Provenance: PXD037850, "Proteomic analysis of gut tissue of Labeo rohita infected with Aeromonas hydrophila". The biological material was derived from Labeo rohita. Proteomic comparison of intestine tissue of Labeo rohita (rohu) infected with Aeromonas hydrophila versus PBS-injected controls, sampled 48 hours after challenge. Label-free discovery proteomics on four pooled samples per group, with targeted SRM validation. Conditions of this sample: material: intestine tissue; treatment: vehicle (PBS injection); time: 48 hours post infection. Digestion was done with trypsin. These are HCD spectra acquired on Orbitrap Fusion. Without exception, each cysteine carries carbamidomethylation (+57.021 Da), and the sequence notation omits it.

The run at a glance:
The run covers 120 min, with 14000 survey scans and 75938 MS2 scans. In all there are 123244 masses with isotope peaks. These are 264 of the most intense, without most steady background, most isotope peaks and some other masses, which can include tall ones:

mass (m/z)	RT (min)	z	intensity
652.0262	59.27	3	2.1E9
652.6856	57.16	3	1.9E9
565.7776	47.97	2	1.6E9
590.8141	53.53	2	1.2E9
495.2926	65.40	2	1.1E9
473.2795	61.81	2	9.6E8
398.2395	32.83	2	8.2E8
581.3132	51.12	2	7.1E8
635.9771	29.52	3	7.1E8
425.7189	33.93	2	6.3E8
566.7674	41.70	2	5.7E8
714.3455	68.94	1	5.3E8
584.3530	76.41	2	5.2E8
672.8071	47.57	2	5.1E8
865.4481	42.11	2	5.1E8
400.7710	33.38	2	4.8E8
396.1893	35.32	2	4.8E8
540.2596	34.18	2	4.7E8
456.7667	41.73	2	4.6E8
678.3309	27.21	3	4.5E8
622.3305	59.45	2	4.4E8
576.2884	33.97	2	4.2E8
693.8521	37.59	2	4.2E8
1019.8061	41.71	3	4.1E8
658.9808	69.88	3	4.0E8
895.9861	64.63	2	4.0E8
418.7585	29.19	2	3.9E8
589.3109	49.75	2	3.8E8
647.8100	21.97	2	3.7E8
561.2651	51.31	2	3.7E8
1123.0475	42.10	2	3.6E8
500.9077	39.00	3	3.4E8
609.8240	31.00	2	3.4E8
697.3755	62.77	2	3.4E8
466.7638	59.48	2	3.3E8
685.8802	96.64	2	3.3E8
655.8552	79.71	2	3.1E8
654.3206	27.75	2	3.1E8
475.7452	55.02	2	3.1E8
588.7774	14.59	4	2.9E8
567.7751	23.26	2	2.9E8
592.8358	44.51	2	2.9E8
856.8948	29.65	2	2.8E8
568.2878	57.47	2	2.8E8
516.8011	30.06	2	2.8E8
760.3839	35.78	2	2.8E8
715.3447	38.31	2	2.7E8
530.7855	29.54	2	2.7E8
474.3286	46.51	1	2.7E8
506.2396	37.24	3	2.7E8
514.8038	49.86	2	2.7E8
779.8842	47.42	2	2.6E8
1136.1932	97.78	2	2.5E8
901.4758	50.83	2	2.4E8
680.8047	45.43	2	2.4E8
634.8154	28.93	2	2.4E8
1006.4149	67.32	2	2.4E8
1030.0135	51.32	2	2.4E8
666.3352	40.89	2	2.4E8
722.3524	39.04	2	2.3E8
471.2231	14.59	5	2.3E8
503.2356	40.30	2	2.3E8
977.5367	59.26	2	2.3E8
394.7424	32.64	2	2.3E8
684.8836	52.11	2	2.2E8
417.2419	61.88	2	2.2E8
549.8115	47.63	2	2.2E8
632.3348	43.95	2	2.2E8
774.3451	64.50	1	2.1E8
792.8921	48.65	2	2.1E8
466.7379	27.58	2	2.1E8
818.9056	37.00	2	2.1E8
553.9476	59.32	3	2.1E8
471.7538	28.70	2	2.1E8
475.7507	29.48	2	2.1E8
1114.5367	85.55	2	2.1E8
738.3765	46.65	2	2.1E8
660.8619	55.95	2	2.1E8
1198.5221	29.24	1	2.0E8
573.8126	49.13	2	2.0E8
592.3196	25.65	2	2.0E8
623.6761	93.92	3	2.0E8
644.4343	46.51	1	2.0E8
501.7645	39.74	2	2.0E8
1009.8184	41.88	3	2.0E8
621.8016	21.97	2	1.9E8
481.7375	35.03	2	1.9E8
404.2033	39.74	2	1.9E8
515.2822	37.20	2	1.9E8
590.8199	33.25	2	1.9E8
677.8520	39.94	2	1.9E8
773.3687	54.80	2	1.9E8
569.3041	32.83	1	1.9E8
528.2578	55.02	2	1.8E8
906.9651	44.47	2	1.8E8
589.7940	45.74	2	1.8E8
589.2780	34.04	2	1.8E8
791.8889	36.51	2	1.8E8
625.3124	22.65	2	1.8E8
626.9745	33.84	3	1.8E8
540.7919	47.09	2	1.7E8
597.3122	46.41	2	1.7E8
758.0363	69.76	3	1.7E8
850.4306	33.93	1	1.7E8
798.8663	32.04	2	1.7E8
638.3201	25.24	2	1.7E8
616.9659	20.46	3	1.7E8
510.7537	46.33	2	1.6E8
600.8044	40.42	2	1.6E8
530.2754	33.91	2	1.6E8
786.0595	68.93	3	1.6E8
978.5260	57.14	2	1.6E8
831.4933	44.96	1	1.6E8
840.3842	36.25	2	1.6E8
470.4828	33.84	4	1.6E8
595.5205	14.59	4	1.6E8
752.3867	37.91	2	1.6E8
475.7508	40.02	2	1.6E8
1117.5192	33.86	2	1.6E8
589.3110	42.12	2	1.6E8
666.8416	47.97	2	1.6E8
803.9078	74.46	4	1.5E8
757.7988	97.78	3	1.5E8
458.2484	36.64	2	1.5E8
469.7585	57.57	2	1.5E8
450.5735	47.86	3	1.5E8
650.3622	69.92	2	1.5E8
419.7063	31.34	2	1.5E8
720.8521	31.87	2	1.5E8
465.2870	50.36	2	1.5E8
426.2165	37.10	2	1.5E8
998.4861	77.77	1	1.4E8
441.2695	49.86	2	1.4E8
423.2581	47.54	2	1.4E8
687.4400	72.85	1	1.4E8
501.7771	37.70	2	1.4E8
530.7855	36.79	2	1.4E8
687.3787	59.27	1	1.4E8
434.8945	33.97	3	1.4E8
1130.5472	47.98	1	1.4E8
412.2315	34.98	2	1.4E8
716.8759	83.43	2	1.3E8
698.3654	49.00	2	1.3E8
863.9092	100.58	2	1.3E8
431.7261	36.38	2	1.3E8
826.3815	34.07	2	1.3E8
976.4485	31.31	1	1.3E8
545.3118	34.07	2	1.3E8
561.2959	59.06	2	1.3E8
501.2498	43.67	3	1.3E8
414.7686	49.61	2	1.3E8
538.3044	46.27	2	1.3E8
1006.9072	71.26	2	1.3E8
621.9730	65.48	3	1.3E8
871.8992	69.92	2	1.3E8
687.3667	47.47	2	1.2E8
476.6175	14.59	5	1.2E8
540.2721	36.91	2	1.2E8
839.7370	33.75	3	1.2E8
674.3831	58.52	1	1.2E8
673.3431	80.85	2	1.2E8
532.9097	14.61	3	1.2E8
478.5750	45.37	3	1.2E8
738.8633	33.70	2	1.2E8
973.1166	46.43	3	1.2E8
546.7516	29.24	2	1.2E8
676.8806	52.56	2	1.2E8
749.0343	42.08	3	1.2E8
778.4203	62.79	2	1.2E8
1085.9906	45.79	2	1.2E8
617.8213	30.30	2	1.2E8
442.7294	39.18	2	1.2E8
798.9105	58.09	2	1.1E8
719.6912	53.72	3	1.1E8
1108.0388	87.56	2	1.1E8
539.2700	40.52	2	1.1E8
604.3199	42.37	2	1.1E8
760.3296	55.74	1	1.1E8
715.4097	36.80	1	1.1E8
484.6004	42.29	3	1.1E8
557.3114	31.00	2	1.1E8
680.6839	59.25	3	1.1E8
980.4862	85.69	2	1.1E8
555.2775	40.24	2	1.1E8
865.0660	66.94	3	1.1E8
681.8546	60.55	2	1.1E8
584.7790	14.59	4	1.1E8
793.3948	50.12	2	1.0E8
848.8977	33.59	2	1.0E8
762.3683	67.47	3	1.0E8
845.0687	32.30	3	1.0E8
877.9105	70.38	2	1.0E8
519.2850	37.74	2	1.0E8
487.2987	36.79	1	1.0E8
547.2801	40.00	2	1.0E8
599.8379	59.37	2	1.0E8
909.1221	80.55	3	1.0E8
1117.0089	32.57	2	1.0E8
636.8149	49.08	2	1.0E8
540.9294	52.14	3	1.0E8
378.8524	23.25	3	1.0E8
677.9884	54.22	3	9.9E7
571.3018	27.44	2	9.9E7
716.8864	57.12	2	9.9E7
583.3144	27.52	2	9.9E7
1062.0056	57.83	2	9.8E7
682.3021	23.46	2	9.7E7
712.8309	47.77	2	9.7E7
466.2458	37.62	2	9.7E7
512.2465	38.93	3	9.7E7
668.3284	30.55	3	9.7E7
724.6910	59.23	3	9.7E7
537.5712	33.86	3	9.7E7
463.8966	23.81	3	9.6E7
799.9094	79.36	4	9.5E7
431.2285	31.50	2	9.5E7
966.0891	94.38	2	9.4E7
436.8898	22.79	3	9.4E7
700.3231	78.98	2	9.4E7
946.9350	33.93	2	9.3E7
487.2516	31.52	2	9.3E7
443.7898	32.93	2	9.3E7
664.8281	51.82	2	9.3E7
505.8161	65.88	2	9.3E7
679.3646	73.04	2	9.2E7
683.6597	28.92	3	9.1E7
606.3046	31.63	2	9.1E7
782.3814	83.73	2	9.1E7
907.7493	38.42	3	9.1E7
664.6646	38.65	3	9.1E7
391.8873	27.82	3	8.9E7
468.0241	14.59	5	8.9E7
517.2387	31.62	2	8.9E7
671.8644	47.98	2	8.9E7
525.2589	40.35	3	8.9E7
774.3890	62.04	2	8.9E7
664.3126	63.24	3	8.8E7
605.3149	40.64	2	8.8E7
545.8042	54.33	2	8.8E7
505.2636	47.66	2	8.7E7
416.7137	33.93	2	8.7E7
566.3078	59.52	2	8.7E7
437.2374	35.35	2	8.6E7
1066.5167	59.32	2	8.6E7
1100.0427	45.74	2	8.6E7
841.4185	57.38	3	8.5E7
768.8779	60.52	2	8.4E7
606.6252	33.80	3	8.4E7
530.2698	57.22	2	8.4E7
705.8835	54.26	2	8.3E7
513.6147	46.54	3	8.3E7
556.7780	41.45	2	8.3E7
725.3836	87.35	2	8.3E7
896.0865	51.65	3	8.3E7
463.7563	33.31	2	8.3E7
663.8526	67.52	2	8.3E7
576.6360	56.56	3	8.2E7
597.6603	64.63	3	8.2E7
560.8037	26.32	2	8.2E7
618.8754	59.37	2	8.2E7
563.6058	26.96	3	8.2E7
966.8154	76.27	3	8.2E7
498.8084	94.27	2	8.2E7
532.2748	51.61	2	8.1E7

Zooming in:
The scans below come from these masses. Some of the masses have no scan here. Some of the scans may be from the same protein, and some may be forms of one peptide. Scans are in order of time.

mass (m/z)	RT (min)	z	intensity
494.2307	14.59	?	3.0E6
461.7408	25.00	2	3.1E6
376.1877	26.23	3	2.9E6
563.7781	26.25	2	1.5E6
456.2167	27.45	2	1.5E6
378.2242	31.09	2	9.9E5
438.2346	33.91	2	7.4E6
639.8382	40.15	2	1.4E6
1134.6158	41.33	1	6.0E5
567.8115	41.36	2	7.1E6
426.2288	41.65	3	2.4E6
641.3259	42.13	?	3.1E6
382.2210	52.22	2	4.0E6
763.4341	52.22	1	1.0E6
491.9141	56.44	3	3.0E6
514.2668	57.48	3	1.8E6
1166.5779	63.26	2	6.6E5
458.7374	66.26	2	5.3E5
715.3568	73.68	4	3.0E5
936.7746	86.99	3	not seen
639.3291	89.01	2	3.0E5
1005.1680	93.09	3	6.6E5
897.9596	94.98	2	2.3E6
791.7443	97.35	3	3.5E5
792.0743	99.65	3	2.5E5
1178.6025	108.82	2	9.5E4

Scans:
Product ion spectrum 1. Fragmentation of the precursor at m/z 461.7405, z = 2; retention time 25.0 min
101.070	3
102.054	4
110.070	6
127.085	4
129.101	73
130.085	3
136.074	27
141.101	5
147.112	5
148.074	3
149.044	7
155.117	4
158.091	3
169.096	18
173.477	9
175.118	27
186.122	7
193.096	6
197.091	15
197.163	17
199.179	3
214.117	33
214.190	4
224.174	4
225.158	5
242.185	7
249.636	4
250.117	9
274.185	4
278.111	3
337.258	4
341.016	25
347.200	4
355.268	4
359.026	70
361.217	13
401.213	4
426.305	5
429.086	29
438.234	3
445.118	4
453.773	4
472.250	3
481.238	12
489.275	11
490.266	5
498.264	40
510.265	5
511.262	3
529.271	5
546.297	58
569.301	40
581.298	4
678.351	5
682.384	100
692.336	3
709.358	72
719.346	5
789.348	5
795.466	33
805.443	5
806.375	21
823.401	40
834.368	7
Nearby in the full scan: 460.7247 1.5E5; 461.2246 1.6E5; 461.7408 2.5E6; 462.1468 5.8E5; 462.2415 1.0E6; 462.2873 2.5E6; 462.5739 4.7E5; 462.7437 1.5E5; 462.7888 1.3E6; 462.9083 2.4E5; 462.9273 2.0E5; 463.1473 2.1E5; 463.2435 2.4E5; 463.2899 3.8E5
Peptide call: VNYGQSVR
Estimated confidence: firm
Source protein: Prenylcysteine oxidase 1 (H4Q32_022525, A0ABQ8MAQ9)
Marked peaks:
- 175.118: y1
- 274.185: y2
- 361.217: y3
- 489.275: y4
- 546.297: y5
- 709.358: y6
- 823.401: y7
- 214.117: b2
- 158.091: y1-NH3
- 472.250: y4-NH3
- 529.271: y5-NH3
- 692.336: y6-NH3
- 806.375: y7-NH3
- 197.091: b2-NH3
- 186.122: a2
- 101.070: imm(Q)
- 136.074: imm(Y)

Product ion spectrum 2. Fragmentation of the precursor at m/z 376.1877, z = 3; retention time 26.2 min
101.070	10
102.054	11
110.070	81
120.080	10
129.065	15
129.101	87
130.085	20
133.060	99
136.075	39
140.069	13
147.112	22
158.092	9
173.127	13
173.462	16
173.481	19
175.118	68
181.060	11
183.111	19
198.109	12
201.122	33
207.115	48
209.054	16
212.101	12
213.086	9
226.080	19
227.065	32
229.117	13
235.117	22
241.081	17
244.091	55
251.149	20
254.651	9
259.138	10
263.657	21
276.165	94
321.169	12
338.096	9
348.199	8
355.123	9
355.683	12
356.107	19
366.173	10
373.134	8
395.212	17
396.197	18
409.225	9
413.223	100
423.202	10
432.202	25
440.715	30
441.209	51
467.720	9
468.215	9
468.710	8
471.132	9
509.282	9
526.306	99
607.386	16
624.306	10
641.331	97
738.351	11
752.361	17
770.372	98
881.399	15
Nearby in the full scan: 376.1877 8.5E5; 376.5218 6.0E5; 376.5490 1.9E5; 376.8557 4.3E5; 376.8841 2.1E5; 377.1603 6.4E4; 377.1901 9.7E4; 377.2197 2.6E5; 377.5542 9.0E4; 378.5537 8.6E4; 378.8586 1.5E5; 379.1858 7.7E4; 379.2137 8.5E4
Peptide call: IDQEDLHTR
Estimated confidence: firm
Source protein: Prenylcysteine oxidase 1 (H4Q32_022525, A0ABQ8MAQ9)
Marked peaks:
- 175.118: y1
- 276.165: y2
- 413.223: y3
- 207.115: y3^2
- 526.306: y4
- 263.657: y4^2
- 641.331: y5
- 321.169: y5^2
- 770.372: y6
- 229.117: b2
- 158.092: y1-NH3
- 259.138: y2-NH3
- 395.212: y3-H2O
- 396.197: y3-NH3
- 198.109: y3-H2O^2
- 509.282: y4-NH3
- 254.651: y4-H2O^2
- 624.306: y5-NH3
- 752.361: y6-H2O
- 881.399: y7-NH3
- 440.715: y7-H2O^2
- 441.209: y7-NH3^2
- 201.122: a2
- 244.091: int(DQ)
- 251.149: int(LH)
- 355.123: int(DQE-H2O)
- 366.173: int(DLH)
- 373.134: int(DQE)
- 101.070: imm(Q)
- 102.054: imm(E)
- 110.070: imm(H)

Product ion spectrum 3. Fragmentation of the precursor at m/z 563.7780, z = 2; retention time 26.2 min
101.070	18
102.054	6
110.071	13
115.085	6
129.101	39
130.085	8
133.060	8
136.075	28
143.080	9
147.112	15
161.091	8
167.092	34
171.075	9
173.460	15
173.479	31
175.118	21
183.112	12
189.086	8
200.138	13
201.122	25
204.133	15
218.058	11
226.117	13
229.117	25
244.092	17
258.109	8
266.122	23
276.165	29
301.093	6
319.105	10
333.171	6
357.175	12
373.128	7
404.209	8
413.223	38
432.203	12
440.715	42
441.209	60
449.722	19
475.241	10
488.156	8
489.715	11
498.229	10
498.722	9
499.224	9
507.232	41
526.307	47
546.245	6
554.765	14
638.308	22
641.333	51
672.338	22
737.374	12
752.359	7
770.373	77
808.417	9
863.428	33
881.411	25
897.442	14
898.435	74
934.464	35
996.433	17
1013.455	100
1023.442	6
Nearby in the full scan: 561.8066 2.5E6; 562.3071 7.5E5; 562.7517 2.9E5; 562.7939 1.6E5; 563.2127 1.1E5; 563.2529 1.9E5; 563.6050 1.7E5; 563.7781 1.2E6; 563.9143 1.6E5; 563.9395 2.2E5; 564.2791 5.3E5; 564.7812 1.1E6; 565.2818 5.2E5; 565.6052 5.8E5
Same neutral mass as scan 2, in a different charge state and at about the same time. Recurring here: that scan's b2, y1, y2, y3, y4, y5 and y6.
Peptide call: IDQEDLHTR
Estimated confidence: firm
Source protein: Prenylcysteine oxidase 1 (H4Q32_022525, A0ABQ8MAQ9)
Marked peaks:
- 175.118: y1
- 276.165: y2
- 413.223: y3
- 526.307: y4
- 641.333: y5
- 770.373: y6
- 898.435: y7
- 449.722: y7^2
- 1013.455: y8
- 507.232: y8^2
- 229.117: b2
- 357.175: b3
- 752.359: y6-H2O
- 881.411: y7-NH3
- 440.715: y7-H2O^2
- 441.209: y7-NH3^2
- 996.433: y8-NH3
- 498.229: y8-H2O^2
- 498.722: y8-NH3^2
- 201.122: a2
- 554.765: prec-H2O^2
- 244.092: int(DQ)
- 488.156: int(DQED)
- 101.070: imm(Q)
- 102.054: imm(E)
- 110.071: imm(H)
- 499.224: y8-NH3^2 M+1

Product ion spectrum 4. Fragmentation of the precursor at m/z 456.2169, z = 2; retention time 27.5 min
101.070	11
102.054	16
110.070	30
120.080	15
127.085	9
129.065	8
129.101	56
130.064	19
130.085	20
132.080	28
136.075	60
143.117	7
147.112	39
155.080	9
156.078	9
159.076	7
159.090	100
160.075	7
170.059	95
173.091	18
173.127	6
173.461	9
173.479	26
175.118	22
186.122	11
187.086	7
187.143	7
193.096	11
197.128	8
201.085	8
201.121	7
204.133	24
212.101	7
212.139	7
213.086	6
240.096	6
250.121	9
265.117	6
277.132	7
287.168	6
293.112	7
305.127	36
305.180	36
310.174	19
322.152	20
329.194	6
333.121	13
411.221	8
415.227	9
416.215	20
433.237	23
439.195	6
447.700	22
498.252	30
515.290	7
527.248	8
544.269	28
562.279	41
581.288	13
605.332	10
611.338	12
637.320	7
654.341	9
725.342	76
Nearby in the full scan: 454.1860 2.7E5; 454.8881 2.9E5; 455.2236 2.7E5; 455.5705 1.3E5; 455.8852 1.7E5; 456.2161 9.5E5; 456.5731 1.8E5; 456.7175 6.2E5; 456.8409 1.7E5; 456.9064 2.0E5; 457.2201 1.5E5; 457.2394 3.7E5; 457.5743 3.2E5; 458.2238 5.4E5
Peptide call: WYEQTGK
Estimated confidence: firm
Source protein: Prenylcysteine oxidase 1 (H4Q32_022525, A0ABQ8MAQ9)
Marked peaks:
- 147.112: y1
- 204.133: y2
- 305.180: y3
- 433.237: y4
- 562.279: y5
- 725.342: y6
- 129.101: y1-H2O
- 130.085: y1-NH3
- 186.122: y2-H2O
- 287.168: y3-H2O
- 415.227: y4-H2O
- 416.215: y4-NH3
- 544.269: y5-H2O
- 322.152: a2
- 447.700: prec-NH3^2
- 159.076: int(TG)
- 265.117: int(YE-CO)
- 293.112: int(YE)
- 101.070: imm(Q)
- 102.054: imm(E)
- 136.075: imm(Y)
- 159.090: imm(W)

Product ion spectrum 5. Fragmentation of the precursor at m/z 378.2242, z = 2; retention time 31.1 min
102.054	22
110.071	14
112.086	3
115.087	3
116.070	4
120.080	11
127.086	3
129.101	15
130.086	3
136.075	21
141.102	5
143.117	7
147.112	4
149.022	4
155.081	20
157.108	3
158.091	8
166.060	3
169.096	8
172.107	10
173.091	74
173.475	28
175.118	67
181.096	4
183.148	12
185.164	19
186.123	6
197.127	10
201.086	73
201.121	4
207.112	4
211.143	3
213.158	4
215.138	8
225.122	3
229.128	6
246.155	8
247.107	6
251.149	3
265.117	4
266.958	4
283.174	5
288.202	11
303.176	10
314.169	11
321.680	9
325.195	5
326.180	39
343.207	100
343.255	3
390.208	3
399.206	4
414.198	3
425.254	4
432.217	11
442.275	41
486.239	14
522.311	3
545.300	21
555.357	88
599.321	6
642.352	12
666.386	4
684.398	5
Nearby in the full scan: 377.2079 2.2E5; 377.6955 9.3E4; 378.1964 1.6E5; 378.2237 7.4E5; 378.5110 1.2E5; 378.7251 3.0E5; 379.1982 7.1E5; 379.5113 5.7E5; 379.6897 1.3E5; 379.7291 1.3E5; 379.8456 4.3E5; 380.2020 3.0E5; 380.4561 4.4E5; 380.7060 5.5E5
Peptide call: AELVPAR
Estimated confidence: firm
Source protein: Prenylcysteine oxidase 1 (H4Q32_022525, A0ABQ8MAQ9)
Marked peaks:
- 175.118: y1
- 246.155: y2
- 343.207: y3
- 442.275: y4
- 555.357: y5
- 684.398: y6
- 201.086: b2
- 314.169: b3
- 157.108: y1-H2O
- 158.091: y1-NH3
- 229.128: y2-NH3
- 325.195: y3-H2O
- 326.180: y3-NH3
- 666.386: y6-H2O
- 173.091: a2
- 141.102: int(PA-CO)
- 169.096: int(PA)
- 185.164: int(LV-CO)
- 197.127: int(VP)
- 213.158: int(LV)
- 102.054: imm(E)
- 112.086: imm(R-NH3)

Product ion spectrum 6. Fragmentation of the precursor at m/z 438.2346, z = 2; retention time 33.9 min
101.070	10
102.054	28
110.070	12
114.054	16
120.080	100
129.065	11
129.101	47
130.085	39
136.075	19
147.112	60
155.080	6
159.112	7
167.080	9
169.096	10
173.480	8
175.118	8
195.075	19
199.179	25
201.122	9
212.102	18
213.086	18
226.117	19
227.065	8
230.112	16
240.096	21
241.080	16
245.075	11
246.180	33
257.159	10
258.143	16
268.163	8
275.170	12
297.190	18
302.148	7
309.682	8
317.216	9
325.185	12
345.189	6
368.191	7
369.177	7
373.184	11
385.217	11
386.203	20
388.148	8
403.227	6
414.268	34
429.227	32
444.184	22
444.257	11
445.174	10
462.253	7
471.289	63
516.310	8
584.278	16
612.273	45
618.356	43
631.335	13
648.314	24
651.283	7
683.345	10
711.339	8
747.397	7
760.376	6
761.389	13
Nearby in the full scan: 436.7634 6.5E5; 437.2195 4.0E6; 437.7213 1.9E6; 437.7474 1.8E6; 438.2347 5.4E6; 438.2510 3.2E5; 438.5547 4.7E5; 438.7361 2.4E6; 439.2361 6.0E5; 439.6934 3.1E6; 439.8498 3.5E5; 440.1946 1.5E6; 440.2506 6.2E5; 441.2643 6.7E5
Peptide call: QEFGPAVK
Estimated confidence: firm
Source protein: Prenylcysteine oxidase 1 (H4Q32_022525, A0ABQ8MAQ9)
Marked peaks:
- 147.112: y1
- 246.180: y2
- 317.216: y3
- 414.268: y4
- 471.289: y5
- 618.356: y6
- 309.682: y6^2
- 747.397: y7
- 129.101: y1-H2O
- 130.085: y1-NH3
- 240.096: b2-H2O
- 241.080: b2-NH3
- 388.148: b3-NH3
- 444.184: b4-H2O
- 612.273: b6-H2O
- 711.339: b7-H2O
- 101.070: a1
- 230.112: a2
- 429.227: prec-H2O^2
- 155.080: int(GP)
- 169.096: int(PA)
- 226.117: int(GPA)
- 268.163: int(PAV)
- 302.148: int(FGP)
- 325.185: int(GPAV)
- 373.184: int(FGPA)
- 102.054: imm(E)
- 120.080: imm(F)

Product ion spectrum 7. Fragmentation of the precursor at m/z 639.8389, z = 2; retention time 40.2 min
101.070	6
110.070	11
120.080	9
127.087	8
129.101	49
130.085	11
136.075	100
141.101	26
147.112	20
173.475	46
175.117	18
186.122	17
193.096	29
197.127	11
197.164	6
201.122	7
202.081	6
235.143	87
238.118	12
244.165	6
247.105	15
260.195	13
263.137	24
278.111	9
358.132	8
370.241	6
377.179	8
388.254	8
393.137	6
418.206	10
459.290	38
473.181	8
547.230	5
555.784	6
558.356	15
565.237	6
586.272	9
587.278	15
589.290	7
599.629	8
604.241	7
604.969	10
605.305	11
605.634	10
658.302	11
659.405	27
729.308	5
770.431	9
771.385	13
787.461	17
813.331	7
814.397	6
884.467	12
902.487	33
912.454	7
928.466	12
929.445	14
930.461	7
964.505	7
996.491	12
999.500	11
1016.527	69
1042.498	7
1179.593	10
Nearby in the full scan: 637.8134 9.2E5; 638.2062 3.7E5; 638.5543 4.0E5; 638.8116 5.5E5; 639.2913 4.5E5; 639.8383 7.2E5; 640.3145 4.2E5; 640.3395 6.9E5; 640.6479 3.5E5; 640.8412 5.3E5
Peptide call: VYNDQTVAQIK
Estimated confidence: firm
Source protein: Caspase-3 (ROHU_033837, A0A498LH31)
Marked peaks:
- 147.112: y1
- 260.195: y2
- 388.254: y3
- 459.290: y4
- 558.356: y5
- 659.405: y6
- 787.461: y7
- 902.487: y8
- 1016.527: y9
- 1179.593: y10
- 263.137: b2
- 377.179: b3
- 129.101: y1-H2O
- 130.085: y1-NH3
- 370.241: y3-H2O
- 770.431: y7-NH3
- 999.500: y9-NH3
- 235.143: a2
- 201.122: int(TV)
- 278.111: int(YN)
- 358.132: int(NDQ)
- 393.137: int(YND)
- 101.070: imm(Q)
- 136.075: imm(Y)

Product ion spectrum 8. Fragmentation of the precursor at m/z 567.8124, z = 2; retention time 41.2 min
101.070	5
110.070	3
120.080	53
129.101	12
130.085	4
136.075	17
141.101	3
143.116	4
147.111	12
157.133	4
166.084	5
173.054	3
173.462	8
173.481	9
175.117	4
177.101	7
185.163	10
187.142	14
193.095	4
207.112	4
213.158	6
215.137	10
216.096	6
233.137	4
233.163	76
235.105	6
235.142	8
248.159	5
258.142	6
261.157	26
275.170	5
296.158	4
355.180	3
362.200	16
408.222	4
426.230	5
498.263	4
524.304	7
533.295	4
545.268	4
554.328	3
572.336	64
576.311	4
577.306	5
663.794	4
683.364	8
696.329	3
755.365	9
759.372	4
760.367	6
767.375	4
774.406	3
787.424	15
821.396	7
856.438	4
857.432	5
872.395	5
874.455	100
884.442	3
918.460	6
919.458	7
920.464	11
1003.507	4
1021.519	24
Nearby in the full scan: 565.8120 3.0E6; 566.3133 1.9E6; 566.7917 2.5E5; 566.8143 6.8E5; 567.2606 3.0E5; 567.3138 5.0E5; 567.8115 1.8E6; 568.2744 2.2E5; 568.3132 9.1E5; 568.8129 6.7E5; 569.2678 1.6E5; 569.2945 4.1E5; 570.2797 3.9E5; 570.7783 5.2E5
Peptide call: IFSSQPLSQK
Estimated confidence: firm
Source protein: Prenylcysteine oxidase 1 (H4Q32_022525, A0ABQ8MAQ9)
Marked peaks:
- 147.111: y1
- 275.170: y2
- 362.200: y3
- 572.336: y5
- 787.424: y7
- 874.455: y8
- 1021.519: y9
- 261.157: b2
- 129.101: y1-H2O
- 130.085: y1-NH3
- 258.142: y2-NH3
- 554.328: y5-H2O
- 683.364: y6-NH3
- 856.438: y8-H2O
- 857.432: y8-NH3
- 1003.507: y9-H2O
- 545.268: b5-H2O
- 233.163: a2
- 207.112: int(FS-CO)
- 216.096: int(SQ)
- 235.105: int(FS)
- 426.230: int(SQPL)
- 101.070: imm(Q)
- 120.080: imm(F)

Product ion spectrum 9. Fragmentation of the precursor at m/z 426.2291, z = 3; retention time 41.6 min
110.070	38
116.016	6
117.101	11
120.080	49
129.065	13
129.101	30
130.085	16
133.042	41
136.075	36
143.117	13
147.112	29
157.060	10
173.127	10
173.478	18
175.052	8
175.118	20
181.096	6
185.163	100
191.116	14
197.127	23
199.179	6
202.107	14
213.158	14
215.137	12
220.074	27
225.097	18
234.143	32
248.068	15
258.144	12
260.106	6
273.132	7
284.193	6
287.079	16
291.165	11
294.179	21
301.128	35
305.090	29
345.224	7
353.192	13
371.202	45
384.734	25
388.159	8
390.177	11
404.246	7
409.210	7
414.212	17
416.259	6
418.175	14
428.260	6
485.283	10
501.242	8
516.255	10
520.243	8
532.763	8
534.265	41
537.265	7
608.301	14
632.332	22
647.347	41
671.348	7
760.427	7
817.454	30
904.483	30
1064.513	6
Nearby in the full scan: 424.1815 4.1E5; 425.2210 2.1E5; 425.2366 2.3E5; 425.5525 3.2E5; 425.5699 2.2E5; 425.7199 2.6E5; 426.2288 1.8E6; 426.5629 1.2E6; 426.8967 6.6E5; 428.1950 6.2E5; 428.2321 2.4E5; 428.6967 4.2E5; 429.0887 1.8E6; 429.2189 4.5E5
Peptide call: LVCSGLLYHSK
Estimated confidence: firm
Source protein: Prenylcysteine oxidase 1 (H4Q32_022525, A0ABQ8MAQ9)
Marked peaks:
- 147.112: y1
- 234.143: y2
- 371.202: y3
- 534.265: y4
- 647.347: y5
- 760.427: y6
- 817.454: y7
- 904.483: y8
- 1064.513: y9
- 532.763: y9^2
- 213.158: b2
- 129.101: y1-H2O
- 130.085: y1-NH3
- 353.192: y3-H2O
- 516.255: y4-H2O
- 185.163: a2
- 220.074: int(CS-CO)
- 225.097: int(HS)
- 248.068: int(CS)
- 258.144: int(SGL)
- 260.106: int(VC)
- 273.132: int(YH-CO)
- 284.193: int(GLL)
- 287.079: int(CSG-H2O)
- 301.128: int(YH)
- 305.090: int(CSG)
- 388.159: int(YHS)
- 414.212: int(LYH)
- 418.175: int(CSGL)
- 501.242: int(LYHS)
- 110.070: imm(H)
- 133.042: imm(C(cam))
- 136.075: imm(Y)

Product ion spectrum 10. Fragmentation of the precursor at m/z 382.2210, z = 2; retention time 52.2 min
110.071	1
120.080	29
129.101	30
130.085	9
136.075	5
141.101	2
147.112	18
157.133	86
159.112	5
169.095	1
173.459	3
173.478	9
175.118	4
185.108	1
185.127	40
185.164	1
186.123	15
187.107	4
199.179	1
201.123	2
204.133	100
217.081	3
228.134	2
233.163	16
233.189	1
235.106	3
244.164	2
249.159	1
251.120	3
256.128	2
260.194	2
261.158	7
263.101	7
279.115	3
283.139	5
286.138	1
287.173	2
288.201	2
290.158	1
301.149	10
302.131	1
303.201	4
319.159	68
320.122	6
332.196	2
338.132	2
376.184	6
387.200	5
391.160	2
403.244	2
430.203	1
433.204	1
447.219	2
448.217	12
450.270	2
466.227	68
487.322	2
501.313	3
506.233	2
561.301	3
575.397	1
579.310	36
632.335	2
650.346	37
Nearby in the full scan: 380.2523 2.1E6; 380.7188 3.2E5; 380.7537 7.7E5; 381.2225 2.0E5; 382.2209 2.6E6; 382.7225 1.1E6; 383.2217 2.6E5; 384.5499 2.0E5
Peptide call: LAIFDGK
Estimated confidence: firm
Source protein: Prenylcysteine oxidase 1 (H4Q32_022525, A0ABQ8MAQ9)
Marked peaks:
- 147.112: y1
- 204.133: y2
- 319.159: y3
- 466.227: y4
- 579.310: y5
- 290.158: y5^2
- 650.346: y6
- 185.127: b2
- 129.101: y1-H2O
- 130.085: y1-NH3
- 186.123: y2-H2O
- 187.107: y2-NH3
- 301.149: y3-H2O
- 302.131: y3-NH3
- 448.217: y4-H2O
- 561.301: y5-H2O
- 632.335: y6-H2O
- 157.133: a2
- 233.163: int(IF-CO)
- 235.106: int(FD-CO)
- 261.158: int(IF)
- 263.101: int(FD)
- 320.122: int(FDG)
- 332.196: int(AIF)
- 376.184: int(IFD)
- 433.204: int(IFDG)
- 447.219: int(AIFD)
- 120.080: imm(F)

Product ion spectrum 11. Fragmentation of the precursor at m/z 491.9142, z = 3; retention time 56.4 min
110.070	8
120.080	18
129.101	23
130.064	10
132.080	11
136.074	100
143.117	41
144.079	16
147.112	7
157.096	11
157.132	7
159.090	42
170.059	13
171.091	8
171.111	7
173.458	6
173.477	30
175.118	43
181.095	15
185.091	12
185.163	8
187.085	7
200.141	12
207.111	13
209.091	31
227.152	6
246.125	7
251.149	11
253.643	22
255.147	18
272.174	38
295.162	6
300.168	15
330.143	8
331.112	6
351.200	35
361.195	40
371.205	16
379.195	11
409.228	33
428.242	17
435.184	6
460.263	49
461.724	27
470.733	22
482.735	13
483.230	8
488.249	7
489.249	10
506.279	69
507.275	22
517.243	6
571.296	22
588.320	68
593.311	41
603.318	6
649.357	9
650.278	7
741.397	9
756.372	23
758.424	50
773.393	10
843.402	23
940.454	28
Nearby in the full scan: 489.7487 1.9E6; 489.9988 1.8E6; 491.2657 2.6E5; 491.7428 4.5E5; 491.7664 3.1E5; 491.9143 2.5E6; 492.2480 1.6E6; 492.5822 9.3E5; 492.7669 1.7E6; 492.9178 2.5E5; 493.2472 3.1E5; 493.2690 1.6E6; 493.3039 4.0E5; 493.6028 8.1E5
Peptide call: WLAYPSYSPPHR
Estimated confidence: firm
Source protein: Prenylcysteine oxidase 1 (H4Q32_022525, A0ABQ8MAQ9)
Marked peaks:
- 175.118: y1
- 409.228: y3
- 506.279: y4
- 253.643: y4^2
- 593.311: y5
- 756.372: y6
- 843.402: y7
- 940.454: y8
- 470.733: y8^2
- 300.168: b2
- 371.205: b3
- 489.249: y4-NH3
- 461.724: y8-H2O^2
- 272.174: a2
- 157.096: int(PS-CO)
- 185.091: int(PS)
- 435.184: int(PSYS)
- 110.070: imm(H)
- 136.074: imm(Y)
- 159.090: imm(W)

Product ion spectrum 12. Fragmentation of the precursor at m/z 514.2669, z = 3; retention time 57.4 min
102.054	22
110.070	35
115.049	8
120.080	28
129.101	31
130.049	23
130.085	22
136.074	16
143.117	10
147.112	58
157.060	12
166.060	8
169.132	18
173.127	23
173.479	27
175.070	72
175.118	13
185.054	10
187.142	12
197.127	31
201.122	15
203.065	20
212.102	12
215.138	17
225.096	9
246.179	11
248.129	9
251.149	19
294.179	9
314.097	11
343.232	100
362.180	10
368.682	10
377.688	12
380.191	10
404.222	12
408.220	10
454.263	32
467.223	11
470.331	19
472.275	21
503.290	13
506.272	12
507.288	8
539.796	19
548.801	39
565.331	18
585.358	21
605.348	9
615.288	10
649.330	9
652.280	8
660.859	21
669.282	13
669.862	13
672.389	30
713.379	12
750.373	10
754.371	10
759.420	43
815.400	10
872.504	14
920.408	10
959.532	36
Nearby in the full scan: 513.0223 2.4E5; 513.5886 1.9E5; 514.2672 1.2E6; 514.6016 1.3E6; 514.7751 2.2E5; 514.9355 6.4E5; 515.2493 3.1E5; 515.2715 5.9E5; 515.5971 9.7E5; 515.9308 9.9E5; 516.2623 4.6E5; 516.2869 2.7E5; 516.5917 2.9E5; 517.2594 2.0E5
Peptide call: DSEIHSLSSLEPVK
Estimated confidence: firm
Source protein: Prenylcysteine oxidase 1 (H4Q32_022525, A0ABQ8MAQ9)
Marked peaks:
- 147.112: y1
- 246.179: y2
- 343.232: y3
- 472.275: y4
- 585.358: y5
- 672.389: y6
- 759.420: y7
- 872.504: y8
- 959.532: y9
- 548.801: y10^2
- 605.348: y11^2
- 669.862: y12^2
- 713.379: y13^2
- 203.065: b2
- 669.282: b6
- 129.101: y1-H2O
- 130.085: y1-NH3
- 454.263: y4-H2O
- 539.796: y10-H2O^2
- 660.859: y12-H2O^2
- 185.054: b2-H2O
- 314.097: b3-H2O
- 175.070: a2
- 169.132: int(PV-CO)
- 173.127: int(SL-CO)
- 197.127: int(PV)
- 201.122: int(SL)
- 225.096: int(HS)
- 251.149: int(IH)
- 362.180: int(EIH-H2O)
- 380.191: int(EIH)
- 467.223: int(SEIH)
- 102.054: imm(E)
- 110.070: imm(H)

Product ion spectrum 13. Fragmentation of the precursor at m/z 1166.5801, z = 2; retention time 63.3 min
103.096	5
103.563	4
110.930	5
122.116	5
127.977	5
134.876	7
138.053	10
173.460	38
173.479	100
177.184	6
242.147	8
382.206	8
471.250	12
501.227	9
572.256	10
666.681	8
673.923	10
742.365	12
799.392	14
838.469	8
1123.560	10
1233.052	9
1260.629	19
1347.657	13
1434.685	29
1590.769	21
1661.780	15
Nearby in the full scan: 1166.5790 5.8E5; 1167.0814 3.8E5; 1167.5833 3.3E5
Peptide call: AAVASAAEAGVSSPTADESESALLK
Estimated confidence: good
Source protein: 26S proteasome non-ATPase regulatory subunit 4 (ROHU_033129, A0A498LFZ8)
Marked peaks:
- 1260.629: y12
- 1347.657: y13
- 1434.685: y14
- 1590.769: y16
- 1661.780: y17
- 242.147: b3
- 471.250: b6
- 742.365: b9
- 799.392: b10
- 382.206: b5-H2O

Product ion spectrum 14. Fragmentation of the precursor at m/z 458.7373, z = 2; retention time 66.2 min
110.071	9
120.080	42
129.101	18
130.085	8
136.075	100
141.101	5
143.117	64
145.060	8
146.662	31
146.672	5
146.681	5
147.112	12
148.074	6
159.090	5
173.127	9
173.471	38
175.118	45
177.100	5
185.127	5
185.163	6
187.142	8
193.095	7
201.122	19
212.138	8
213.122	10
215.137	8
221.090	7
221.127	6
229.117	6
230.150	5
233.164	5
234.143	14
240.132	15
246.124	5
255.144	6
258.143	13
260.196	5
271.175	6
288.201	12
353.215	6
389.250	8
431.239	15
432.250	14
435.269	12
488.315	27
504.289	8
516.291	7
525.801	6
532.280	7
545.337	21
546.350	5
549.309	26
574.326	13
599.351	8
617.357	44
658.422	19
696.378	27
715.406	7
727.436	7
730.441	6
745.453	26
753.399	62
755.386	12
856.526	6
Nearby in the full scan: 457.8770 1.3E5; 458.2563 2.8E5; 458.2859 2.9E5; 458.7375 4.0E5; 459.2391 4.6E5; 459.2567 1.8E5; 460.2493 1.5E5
Peptide call: YGFNFIR
Estimated confidence: firm
Source protein: Prenylcysteine oxidase 1 (H4Q32_022525, A0ABQ8MAQ9)
Marked peaks:
- 175.118: y1
- 288.201: y2
- 435.269: y3
- 549.309: y4
- 696.378: y5
- 753.399: y6
- 221.090: b2
- 271.175: y2-NH3
- 532.280: y4-NH3
- 193.095: a2
- 120.080: imm(F)
- 136.075: imm(Y)

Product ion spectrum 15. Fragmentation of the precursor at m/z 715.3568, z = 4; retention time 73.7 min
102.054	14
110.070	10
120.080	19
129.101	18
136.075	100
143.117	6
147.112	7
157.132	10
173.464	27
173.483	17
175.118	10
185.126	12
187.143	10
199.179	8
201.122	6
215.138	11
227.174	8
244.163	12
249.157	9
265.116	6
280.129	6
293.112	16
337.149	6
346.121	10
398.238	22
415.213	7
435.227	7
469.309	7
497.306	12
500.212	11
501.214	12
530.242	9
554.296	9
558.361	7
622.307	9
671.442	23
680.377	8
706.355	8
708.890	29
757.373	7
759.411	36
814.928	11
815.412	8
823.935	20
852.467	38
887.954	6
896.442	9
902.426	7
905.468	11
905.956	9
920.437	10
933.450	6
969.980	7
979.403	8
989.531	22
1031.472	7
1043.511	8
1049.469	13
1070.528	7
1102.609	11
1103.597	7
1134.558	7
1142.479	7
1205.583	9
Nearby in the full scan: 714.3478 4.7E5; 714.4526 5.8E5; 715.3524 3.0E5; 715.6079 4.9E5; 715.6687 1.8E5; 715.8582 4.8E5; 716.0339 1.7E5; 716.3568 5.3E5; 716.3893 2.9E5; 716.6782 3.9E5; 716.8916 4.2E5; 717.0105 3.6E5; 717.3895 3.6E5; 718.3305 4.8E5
Peptide call: LATEDIGGYEYETGGSIIHPLNLHMK
Estimated confidence: firm
Source protein: Prenylcysteine oxidase 1 (H4Q32_022525, A0ABQ8MAQ9)
Marked peaks:
- 147.112: y1
- 852.467: y7
- 989.531: y8
- 1102.609: y9
- 680.377: y12^2
- 708.890: y13^2
- 759.411: y14^2
- 823.935: y15^2
- 905.468: y16^2
- 969.980: y17^2
- 815.412: y22^3
- 185.126: b2
- 415.213: b4
- 530.242: b5
- 757.373: b8
- 920.437: b9
- 1049.469: b10
- 129.101: y1-H2O
- 814.928: y15-H2O^2
- 896.442: y16-H2O^2
- 902.426: b9-H2O
- 1031.472: b10-H2O
- 157.132: a2
- 199.179: int(II-CO)
- 201.122: int(SI)
- 227.174: int(II)
- 265.116: int(YE-CO)
- 293.112: int(YE)
- 346.121: int(TED)
- 102.054: imm(E)
- 110.070: imm(H)
- 136.075: imm(Y)

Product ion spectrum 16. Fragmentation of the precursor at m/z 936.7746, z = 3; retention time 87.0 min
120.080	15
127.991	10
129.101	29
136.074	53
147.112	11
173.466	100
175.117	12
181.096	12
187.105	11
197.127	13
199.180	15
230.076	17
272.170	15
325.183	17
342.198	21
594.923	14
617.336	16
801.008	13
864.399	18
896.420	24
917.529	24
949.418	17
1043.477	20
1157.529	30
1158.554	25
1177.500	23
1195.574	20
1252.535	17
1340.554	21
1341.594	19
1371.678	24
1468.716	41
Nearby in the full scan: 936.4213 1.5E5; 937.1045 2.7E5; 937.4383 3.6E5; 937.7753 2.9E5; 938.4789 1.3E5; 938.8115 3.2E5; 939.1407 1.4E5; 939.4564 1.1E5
Peptide call: NDTKPGSEYANYPTINFSSLFADEK
Estimated confidence: good
Source protein: poly(ADP-ribose) glycohydrolase (ROHU_021536, A0A498N8Q1)
Marked peaks:
- 147.112: y1
- 896.420: y8
- 1043.477: y9
- 1157.529: y10
- 1371.678: y12
- 1468.716: y13
- 230.076: b2
- 1177.500: b11
- 1340.554: b12
- 129.101: y1-H2O
- 864.399: y15-H2O^2
- 120.080: imm(F)
- 136.074: imm(Y)

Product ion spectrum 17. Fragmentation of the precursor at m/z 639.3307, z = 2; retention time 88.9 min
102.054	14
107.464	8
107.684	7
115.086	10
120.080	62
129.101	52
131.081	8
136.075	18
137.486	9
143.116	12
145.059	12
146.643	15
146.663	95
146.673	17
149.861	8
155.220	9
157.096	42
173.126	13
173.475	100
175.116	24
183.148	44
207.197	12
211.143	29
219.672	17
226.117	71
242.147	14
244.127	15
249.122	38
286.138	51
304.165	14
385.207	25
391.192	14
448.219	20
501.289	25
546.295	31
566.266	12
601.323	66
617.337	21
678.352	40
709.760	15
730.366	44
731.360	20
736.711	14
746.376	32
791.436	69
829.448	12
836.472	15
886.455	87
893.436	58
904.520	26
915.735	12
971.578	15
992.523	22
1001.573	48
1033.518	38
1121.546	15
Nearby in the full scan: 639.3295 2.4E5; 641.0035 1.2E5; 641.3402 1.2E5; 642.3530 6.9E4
Peptide call: [Carbamyl]-IEVFEAGTVGGR
Estimated confidence: good
Source protein: Prenylcysteine oxidase 1 (H4Q32_022525, A0ABQ8MAQ9)
Marked peaks:
- 175.116: y1
- 546.295: y6
- 617.337: y7
- 746.376: y8
- 893.436: y9
- 992.523: y10
- 1121.546: y11
- 157.096: b1
- 286.138: b2
- 385.207: b3
- 129.101: a1
- 102.054: imm(E)
- 120.080: imm(F)

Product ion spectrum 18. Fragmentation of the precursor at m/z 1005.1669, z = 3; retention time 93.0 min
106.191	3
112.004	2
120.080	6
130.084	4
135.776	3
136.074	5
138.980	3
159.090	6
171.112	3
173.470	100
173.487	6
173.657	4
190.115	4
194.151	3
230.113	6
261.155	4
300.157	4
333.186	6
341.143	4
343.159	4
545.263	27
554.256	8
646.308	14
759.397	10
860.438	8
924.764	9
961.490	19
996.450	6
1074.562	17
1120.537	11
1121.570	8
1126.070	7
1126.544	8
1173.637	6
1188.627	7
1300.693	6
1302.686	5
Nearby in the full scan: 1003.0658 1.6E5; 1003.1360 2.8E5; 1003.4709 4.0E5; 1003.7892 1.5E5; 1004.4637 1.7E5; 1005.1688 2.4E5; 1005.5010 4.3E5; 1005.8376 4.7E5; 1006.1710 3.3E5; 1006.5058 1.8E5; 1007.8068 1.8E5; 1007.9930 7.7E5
Peptide call: SNPENNVGLITLANNCEVLTTLTPDTGR
Estimated confidence: good
Source protein: 26S proteasome non-ATPase regulatory subunit 4 (ROHU_033129, A0A498LFZ8)
Marked peaks:
- 333.186: y3
- 545.263: y5
- 646.308: y6
- 759.397: y7
- 860.438: y8
- 961.490: y9
- 1074.562: y10
- 1173.637: y11
- 1302.686: y12
- 1121.570: b11-H2O
- 341.143: int(NPE)
- 554.256: int(PENNV)

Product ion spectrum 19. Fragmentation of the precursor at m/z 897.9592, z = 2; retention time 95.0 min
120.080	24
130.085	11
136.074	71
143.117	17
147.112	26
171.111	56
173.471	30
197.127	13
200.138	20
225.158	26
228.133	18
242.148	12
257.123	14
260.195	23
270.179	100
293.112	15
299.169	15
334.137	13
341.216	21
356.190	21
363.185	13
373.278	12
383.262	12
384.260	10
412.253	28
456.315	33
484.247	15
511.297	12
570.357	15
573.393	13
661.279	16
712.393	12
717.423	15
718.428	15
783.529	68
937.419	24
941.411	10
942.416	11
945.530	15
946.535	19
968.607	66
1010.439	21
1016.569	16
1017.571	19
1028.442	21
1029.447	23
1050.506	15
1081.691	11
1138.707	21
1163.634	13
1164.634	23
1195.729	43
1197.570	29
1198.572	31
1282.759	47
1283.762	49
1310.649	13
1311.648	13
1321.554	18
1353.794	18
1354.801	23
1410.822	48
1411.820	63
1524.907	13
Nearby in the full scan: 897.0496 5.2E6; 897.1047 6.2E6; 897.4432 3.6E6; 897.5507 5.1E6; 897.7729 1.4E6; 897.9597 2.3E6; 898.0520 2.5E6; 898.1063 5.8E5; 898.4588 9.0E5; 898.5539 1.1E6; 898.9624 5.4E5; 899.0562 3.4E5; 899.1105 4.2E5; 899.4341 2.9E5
Peptide call: NLQQIFLSWDSVSEK picked at isotope +1
Estimated confidence: good
Source protein: Prenylcysteine oxidase 1 (H4Q32_022525, A0ABQ8MAQ9)
Marked peaks:
- 147.112: y1
- 363.185: y3
- 937.419: y8
- 1050.506: y9
- 1197.570: y10
- 1310.649: y11
- 228.133: b2
- 356.190: b3
- 484.247: b4
- 130.085: y1-NH3
- 200.138: a2
- 120.080: imm(F)
- 1198.572: y10 M+1
- 1311.648: y11 M+1

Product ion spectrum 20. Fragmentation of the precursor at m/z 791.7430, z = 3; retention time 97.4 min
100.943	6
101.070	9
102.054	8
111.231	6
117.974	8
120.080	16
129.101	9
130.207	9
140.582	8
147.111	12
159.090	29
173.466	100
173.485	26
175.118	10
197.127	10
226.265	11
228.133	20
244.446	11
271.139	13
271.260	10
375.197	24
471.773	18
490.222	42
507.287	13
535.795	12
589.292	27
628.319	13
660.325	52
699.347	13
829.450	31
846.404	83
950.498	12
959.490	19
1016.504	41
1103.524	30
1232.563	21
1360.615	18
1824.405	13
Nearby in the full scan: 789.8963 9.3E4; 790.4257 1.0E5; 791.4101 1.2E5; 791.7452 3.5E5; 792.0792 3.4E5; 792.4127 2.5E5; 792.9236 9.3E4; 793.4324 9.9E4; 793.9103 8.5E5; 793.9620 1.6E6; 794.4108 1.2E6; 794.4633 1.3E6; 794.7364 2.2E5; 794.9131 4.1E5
Peptide call: INGFVGAVALAGAESGLWAVDGGNK
Estimated confidence: good
Source protein: Prenylcysteine oxidase 1 (H4Q32_022525, A0ABQ8MAQ9)
Marked peaks:
- 147.111: y1
- 375.197: y4
- 490.222: y5
- 589.292: y6
- 660.325: y7
- 846.404: y8
- 959.490: y9
- 1016.504: y10
- 228.133: b2
- 829.450: b9
- 129.101: y1-H2O
- 102.054: imm(E)
- 120.080: imm(F)
- 159.090: imm(W)

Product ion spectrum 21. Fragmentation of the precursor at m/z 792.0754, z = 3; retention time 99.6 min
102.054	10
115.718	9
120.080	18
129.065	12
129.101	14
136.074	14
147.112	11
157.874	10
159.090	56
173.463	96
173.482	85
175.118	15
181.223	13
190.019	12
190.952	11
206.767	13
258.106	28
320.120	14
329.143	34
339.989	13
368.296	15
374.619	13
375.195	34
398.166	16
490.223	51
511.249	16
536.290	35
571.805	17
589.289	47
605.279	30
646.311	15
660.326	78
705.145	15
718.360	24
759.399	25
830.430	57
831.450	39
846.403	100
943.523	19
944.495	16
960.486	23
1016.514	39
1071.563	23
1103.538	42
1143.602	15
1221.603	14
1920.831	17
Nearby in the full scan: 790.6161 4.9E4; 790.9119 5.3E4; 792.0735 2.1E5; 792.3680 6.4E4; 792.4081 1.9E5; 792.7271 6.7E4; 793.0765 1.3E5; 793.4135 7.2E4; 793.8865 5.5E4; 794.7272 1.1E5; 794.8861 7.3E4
Against scan 20, the neutral mass is about 1.00 Da heavier. Recurring here: that scan's y1, y4, y5, y8 and y10. Shifted by that mass: scan 20's b9 to 830.430.
Peptide call: IN[Deamidated]GFVGAVALAGAESGLWAVDGGNK
Estimated confidence: good
Source protein: Prenylcysteine oxidase 1 (H4Q32_022525, A0ABQ8MAQ9)
Marked peaks:
- 147.112: y1
- 375.195: y4
- 490.223: y5
- 846.403: y8
- 1016.514: y10
- 1103.538: y11
- 589.289: b6
- 660.326: b7
- 759.399: b8
- 830.430: b9
- 943.523: b10
- 1071.563: b12
- 129.101: y1-H2O
- 129.065: int(GA)
- 258.106: int(GAE)
- 320.120: int(N[Deamidated]GF)
- 329.143: int(AGAE)
- 102.054: imm(E)
- 120.080: imm(F)
- 159.090: imm(W)

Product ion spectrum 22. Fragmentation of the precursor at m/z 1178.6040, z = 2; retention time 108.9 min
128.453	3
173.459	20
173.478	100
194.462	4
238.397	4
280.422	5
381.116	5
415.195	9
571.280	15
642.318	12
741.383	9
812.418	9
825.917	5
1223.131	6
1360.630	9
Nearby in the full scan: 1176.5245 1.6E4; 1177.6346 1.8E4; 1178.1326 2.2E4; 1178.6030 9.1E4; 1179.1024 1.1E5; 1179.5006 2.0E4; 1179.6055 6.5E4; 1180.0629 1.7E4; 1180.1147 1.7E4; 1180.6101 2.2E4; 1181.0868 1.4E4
Peptide call: IN[Ammonia-loss]GFVGAVALAGAESGLWAVDGGNK
Estimated confidence: speculative
Source protein: Prenylcysteine oxidase 1 (H4Q32_022525, A0ABQ8MAQ9), if the peptide is right
Marked peaks:
- 1360.630: y14
- 415.195: b4
- 571.280: b6
- 642.318: b7
- 741.383: b8
- 812.418: b9

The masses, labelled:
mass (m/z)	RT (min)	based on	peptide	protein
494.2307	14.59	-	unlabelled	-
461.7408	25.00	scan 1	VNYGQSVR	Prenylcysteine oxidase 1 (A0ABQ8MAQ9)
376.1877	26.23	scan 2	IDQEDLHTR	Prenylcysteine oxidase 1 (A0ABQ8MAQ9)
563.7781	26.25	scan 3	IDQEDLHTR	Prenylcysteine oxidase 1 (A0ABQ8MAQ9)
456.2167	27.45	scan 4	WYEQTGK	Prenylcysteine oxidase 1 (A0ABQ8MAQ9)
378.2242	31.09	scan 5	AELVPAR	Prenylcysteine oxidase 1 (A0ABQ8MAQ9)
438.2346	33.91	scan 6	QEFGPAVK	Prenylcysteine oxidase 1 (A0ABQ8MAQ9)
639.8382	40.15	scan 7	VYNDQTVAQIK	Caspase-3 (A0A498LH31)
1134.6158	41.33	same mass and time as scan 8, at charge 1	IFSSQPLSQK	Prenylcysteine oxidase 1 (A0ABQ8MAQ9)
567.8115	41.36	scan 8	IFSSQPLSQK	Prenylcysteine oxidase 1 (A0ABQ8MAQ9)
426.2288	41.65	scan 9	LVCSGLLYHSK	Prenylcysteine oxidase 1 (A0ABQ8MAQ9)
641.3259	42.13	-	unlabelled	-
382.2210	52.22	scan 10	LAIFDGK	Prenylcysteine oxidase 1 (A0ABQ8MAQ9)
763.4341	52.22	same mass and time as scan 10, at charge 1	LAIFDGK	Prenylcysteine oxidase 1 (A0ABQ8MAQ9)
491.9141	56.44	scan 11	WLAYPSYSPPHR	Prenylcysteine oxidase 1 (A0ABQ8MAQ9)
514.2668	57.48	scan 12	DSEIHSLSSLEPVK	Prenylcysteine oxidase 1 (A0ABQ8MAQ9)
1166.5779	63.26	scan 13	AAVASAAEAGVSSPTADESESALLK	26S proteasome non-ATPase regulatory subunit 4 (A0A498LFZ8)
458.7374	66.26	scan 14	YGFNFIR	Prenylcysteine oxidase 1 (A0ABQ8MAQ9)
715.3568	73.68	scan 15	LATEDIGGYEYETGGSIIHPLNLHMK	Prenylcysteine oxidase 1 (A0ABQ8MAQ9)
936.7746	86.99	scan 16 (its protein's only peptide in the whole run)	NDTKPGSEYANYPTINFSSLFADEK	poly(ADP-ribose) glycohydrolase (A0A498N8Q1) (rests on one peptide)
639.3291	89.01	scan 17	[Carbamyl]-IEVFEAGTVGGR	Prenylcysteine oxidase 1 (A0ABQ8MAQ9)
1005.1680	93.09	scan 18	SNPENNVGLITLANNCEVLTTLTPDTGR	26S proteasome non-ATPase regulatory subunit 4 (A0A498LFZ8)
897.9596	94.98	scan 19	NLQQIFLSWDSVSEK picked at isotope +1	Prenylcysteine oxidase 1 (A0ABQ8MAQ9)
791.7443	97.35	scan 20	INGFVGAVALAGAESGLWAVDGGNK	Prenylcysteine oxidase 1 (A0ABQ8MAQ9)
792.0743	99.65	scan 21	IN[Deamidated]GFVGAVALAGAESGLWAVDGGNK	Prenylcysteine oxidase 1 (A0ABQ8MAQ9)
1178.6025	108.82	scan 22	IN[Ammonia-loss]GFVGAVALAGAESGLWAVDGGNK (only a guess)	Prenylcysteine oxidase 1 (A0ABQ8MAQ9), if the peptide is right

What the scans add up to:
- Scans 1, 2, 3, 4, 5, 6, 8, 9, 10, 11, 12, 14, 15, 17, 19, 20 and 21: 15 peptides of Prenylcysteine oxidase 1 (H4Q32_022525, A0ABQ8MAQ9). These scans cover residues 73-118, 136-142, 163-169, 241-291, 397-410, 428-452, 454-465 and 507-522 of its 527 residues. Scan 22 may belong here too.
- Scans 13 and 18: 2 peptides of 26S proteasome non-ATPase regulatory subunit 4 (ROHU_033129, A0A498LFZ8). These scans cover residues 924-951 and 1119-1143 of its 1252 residues.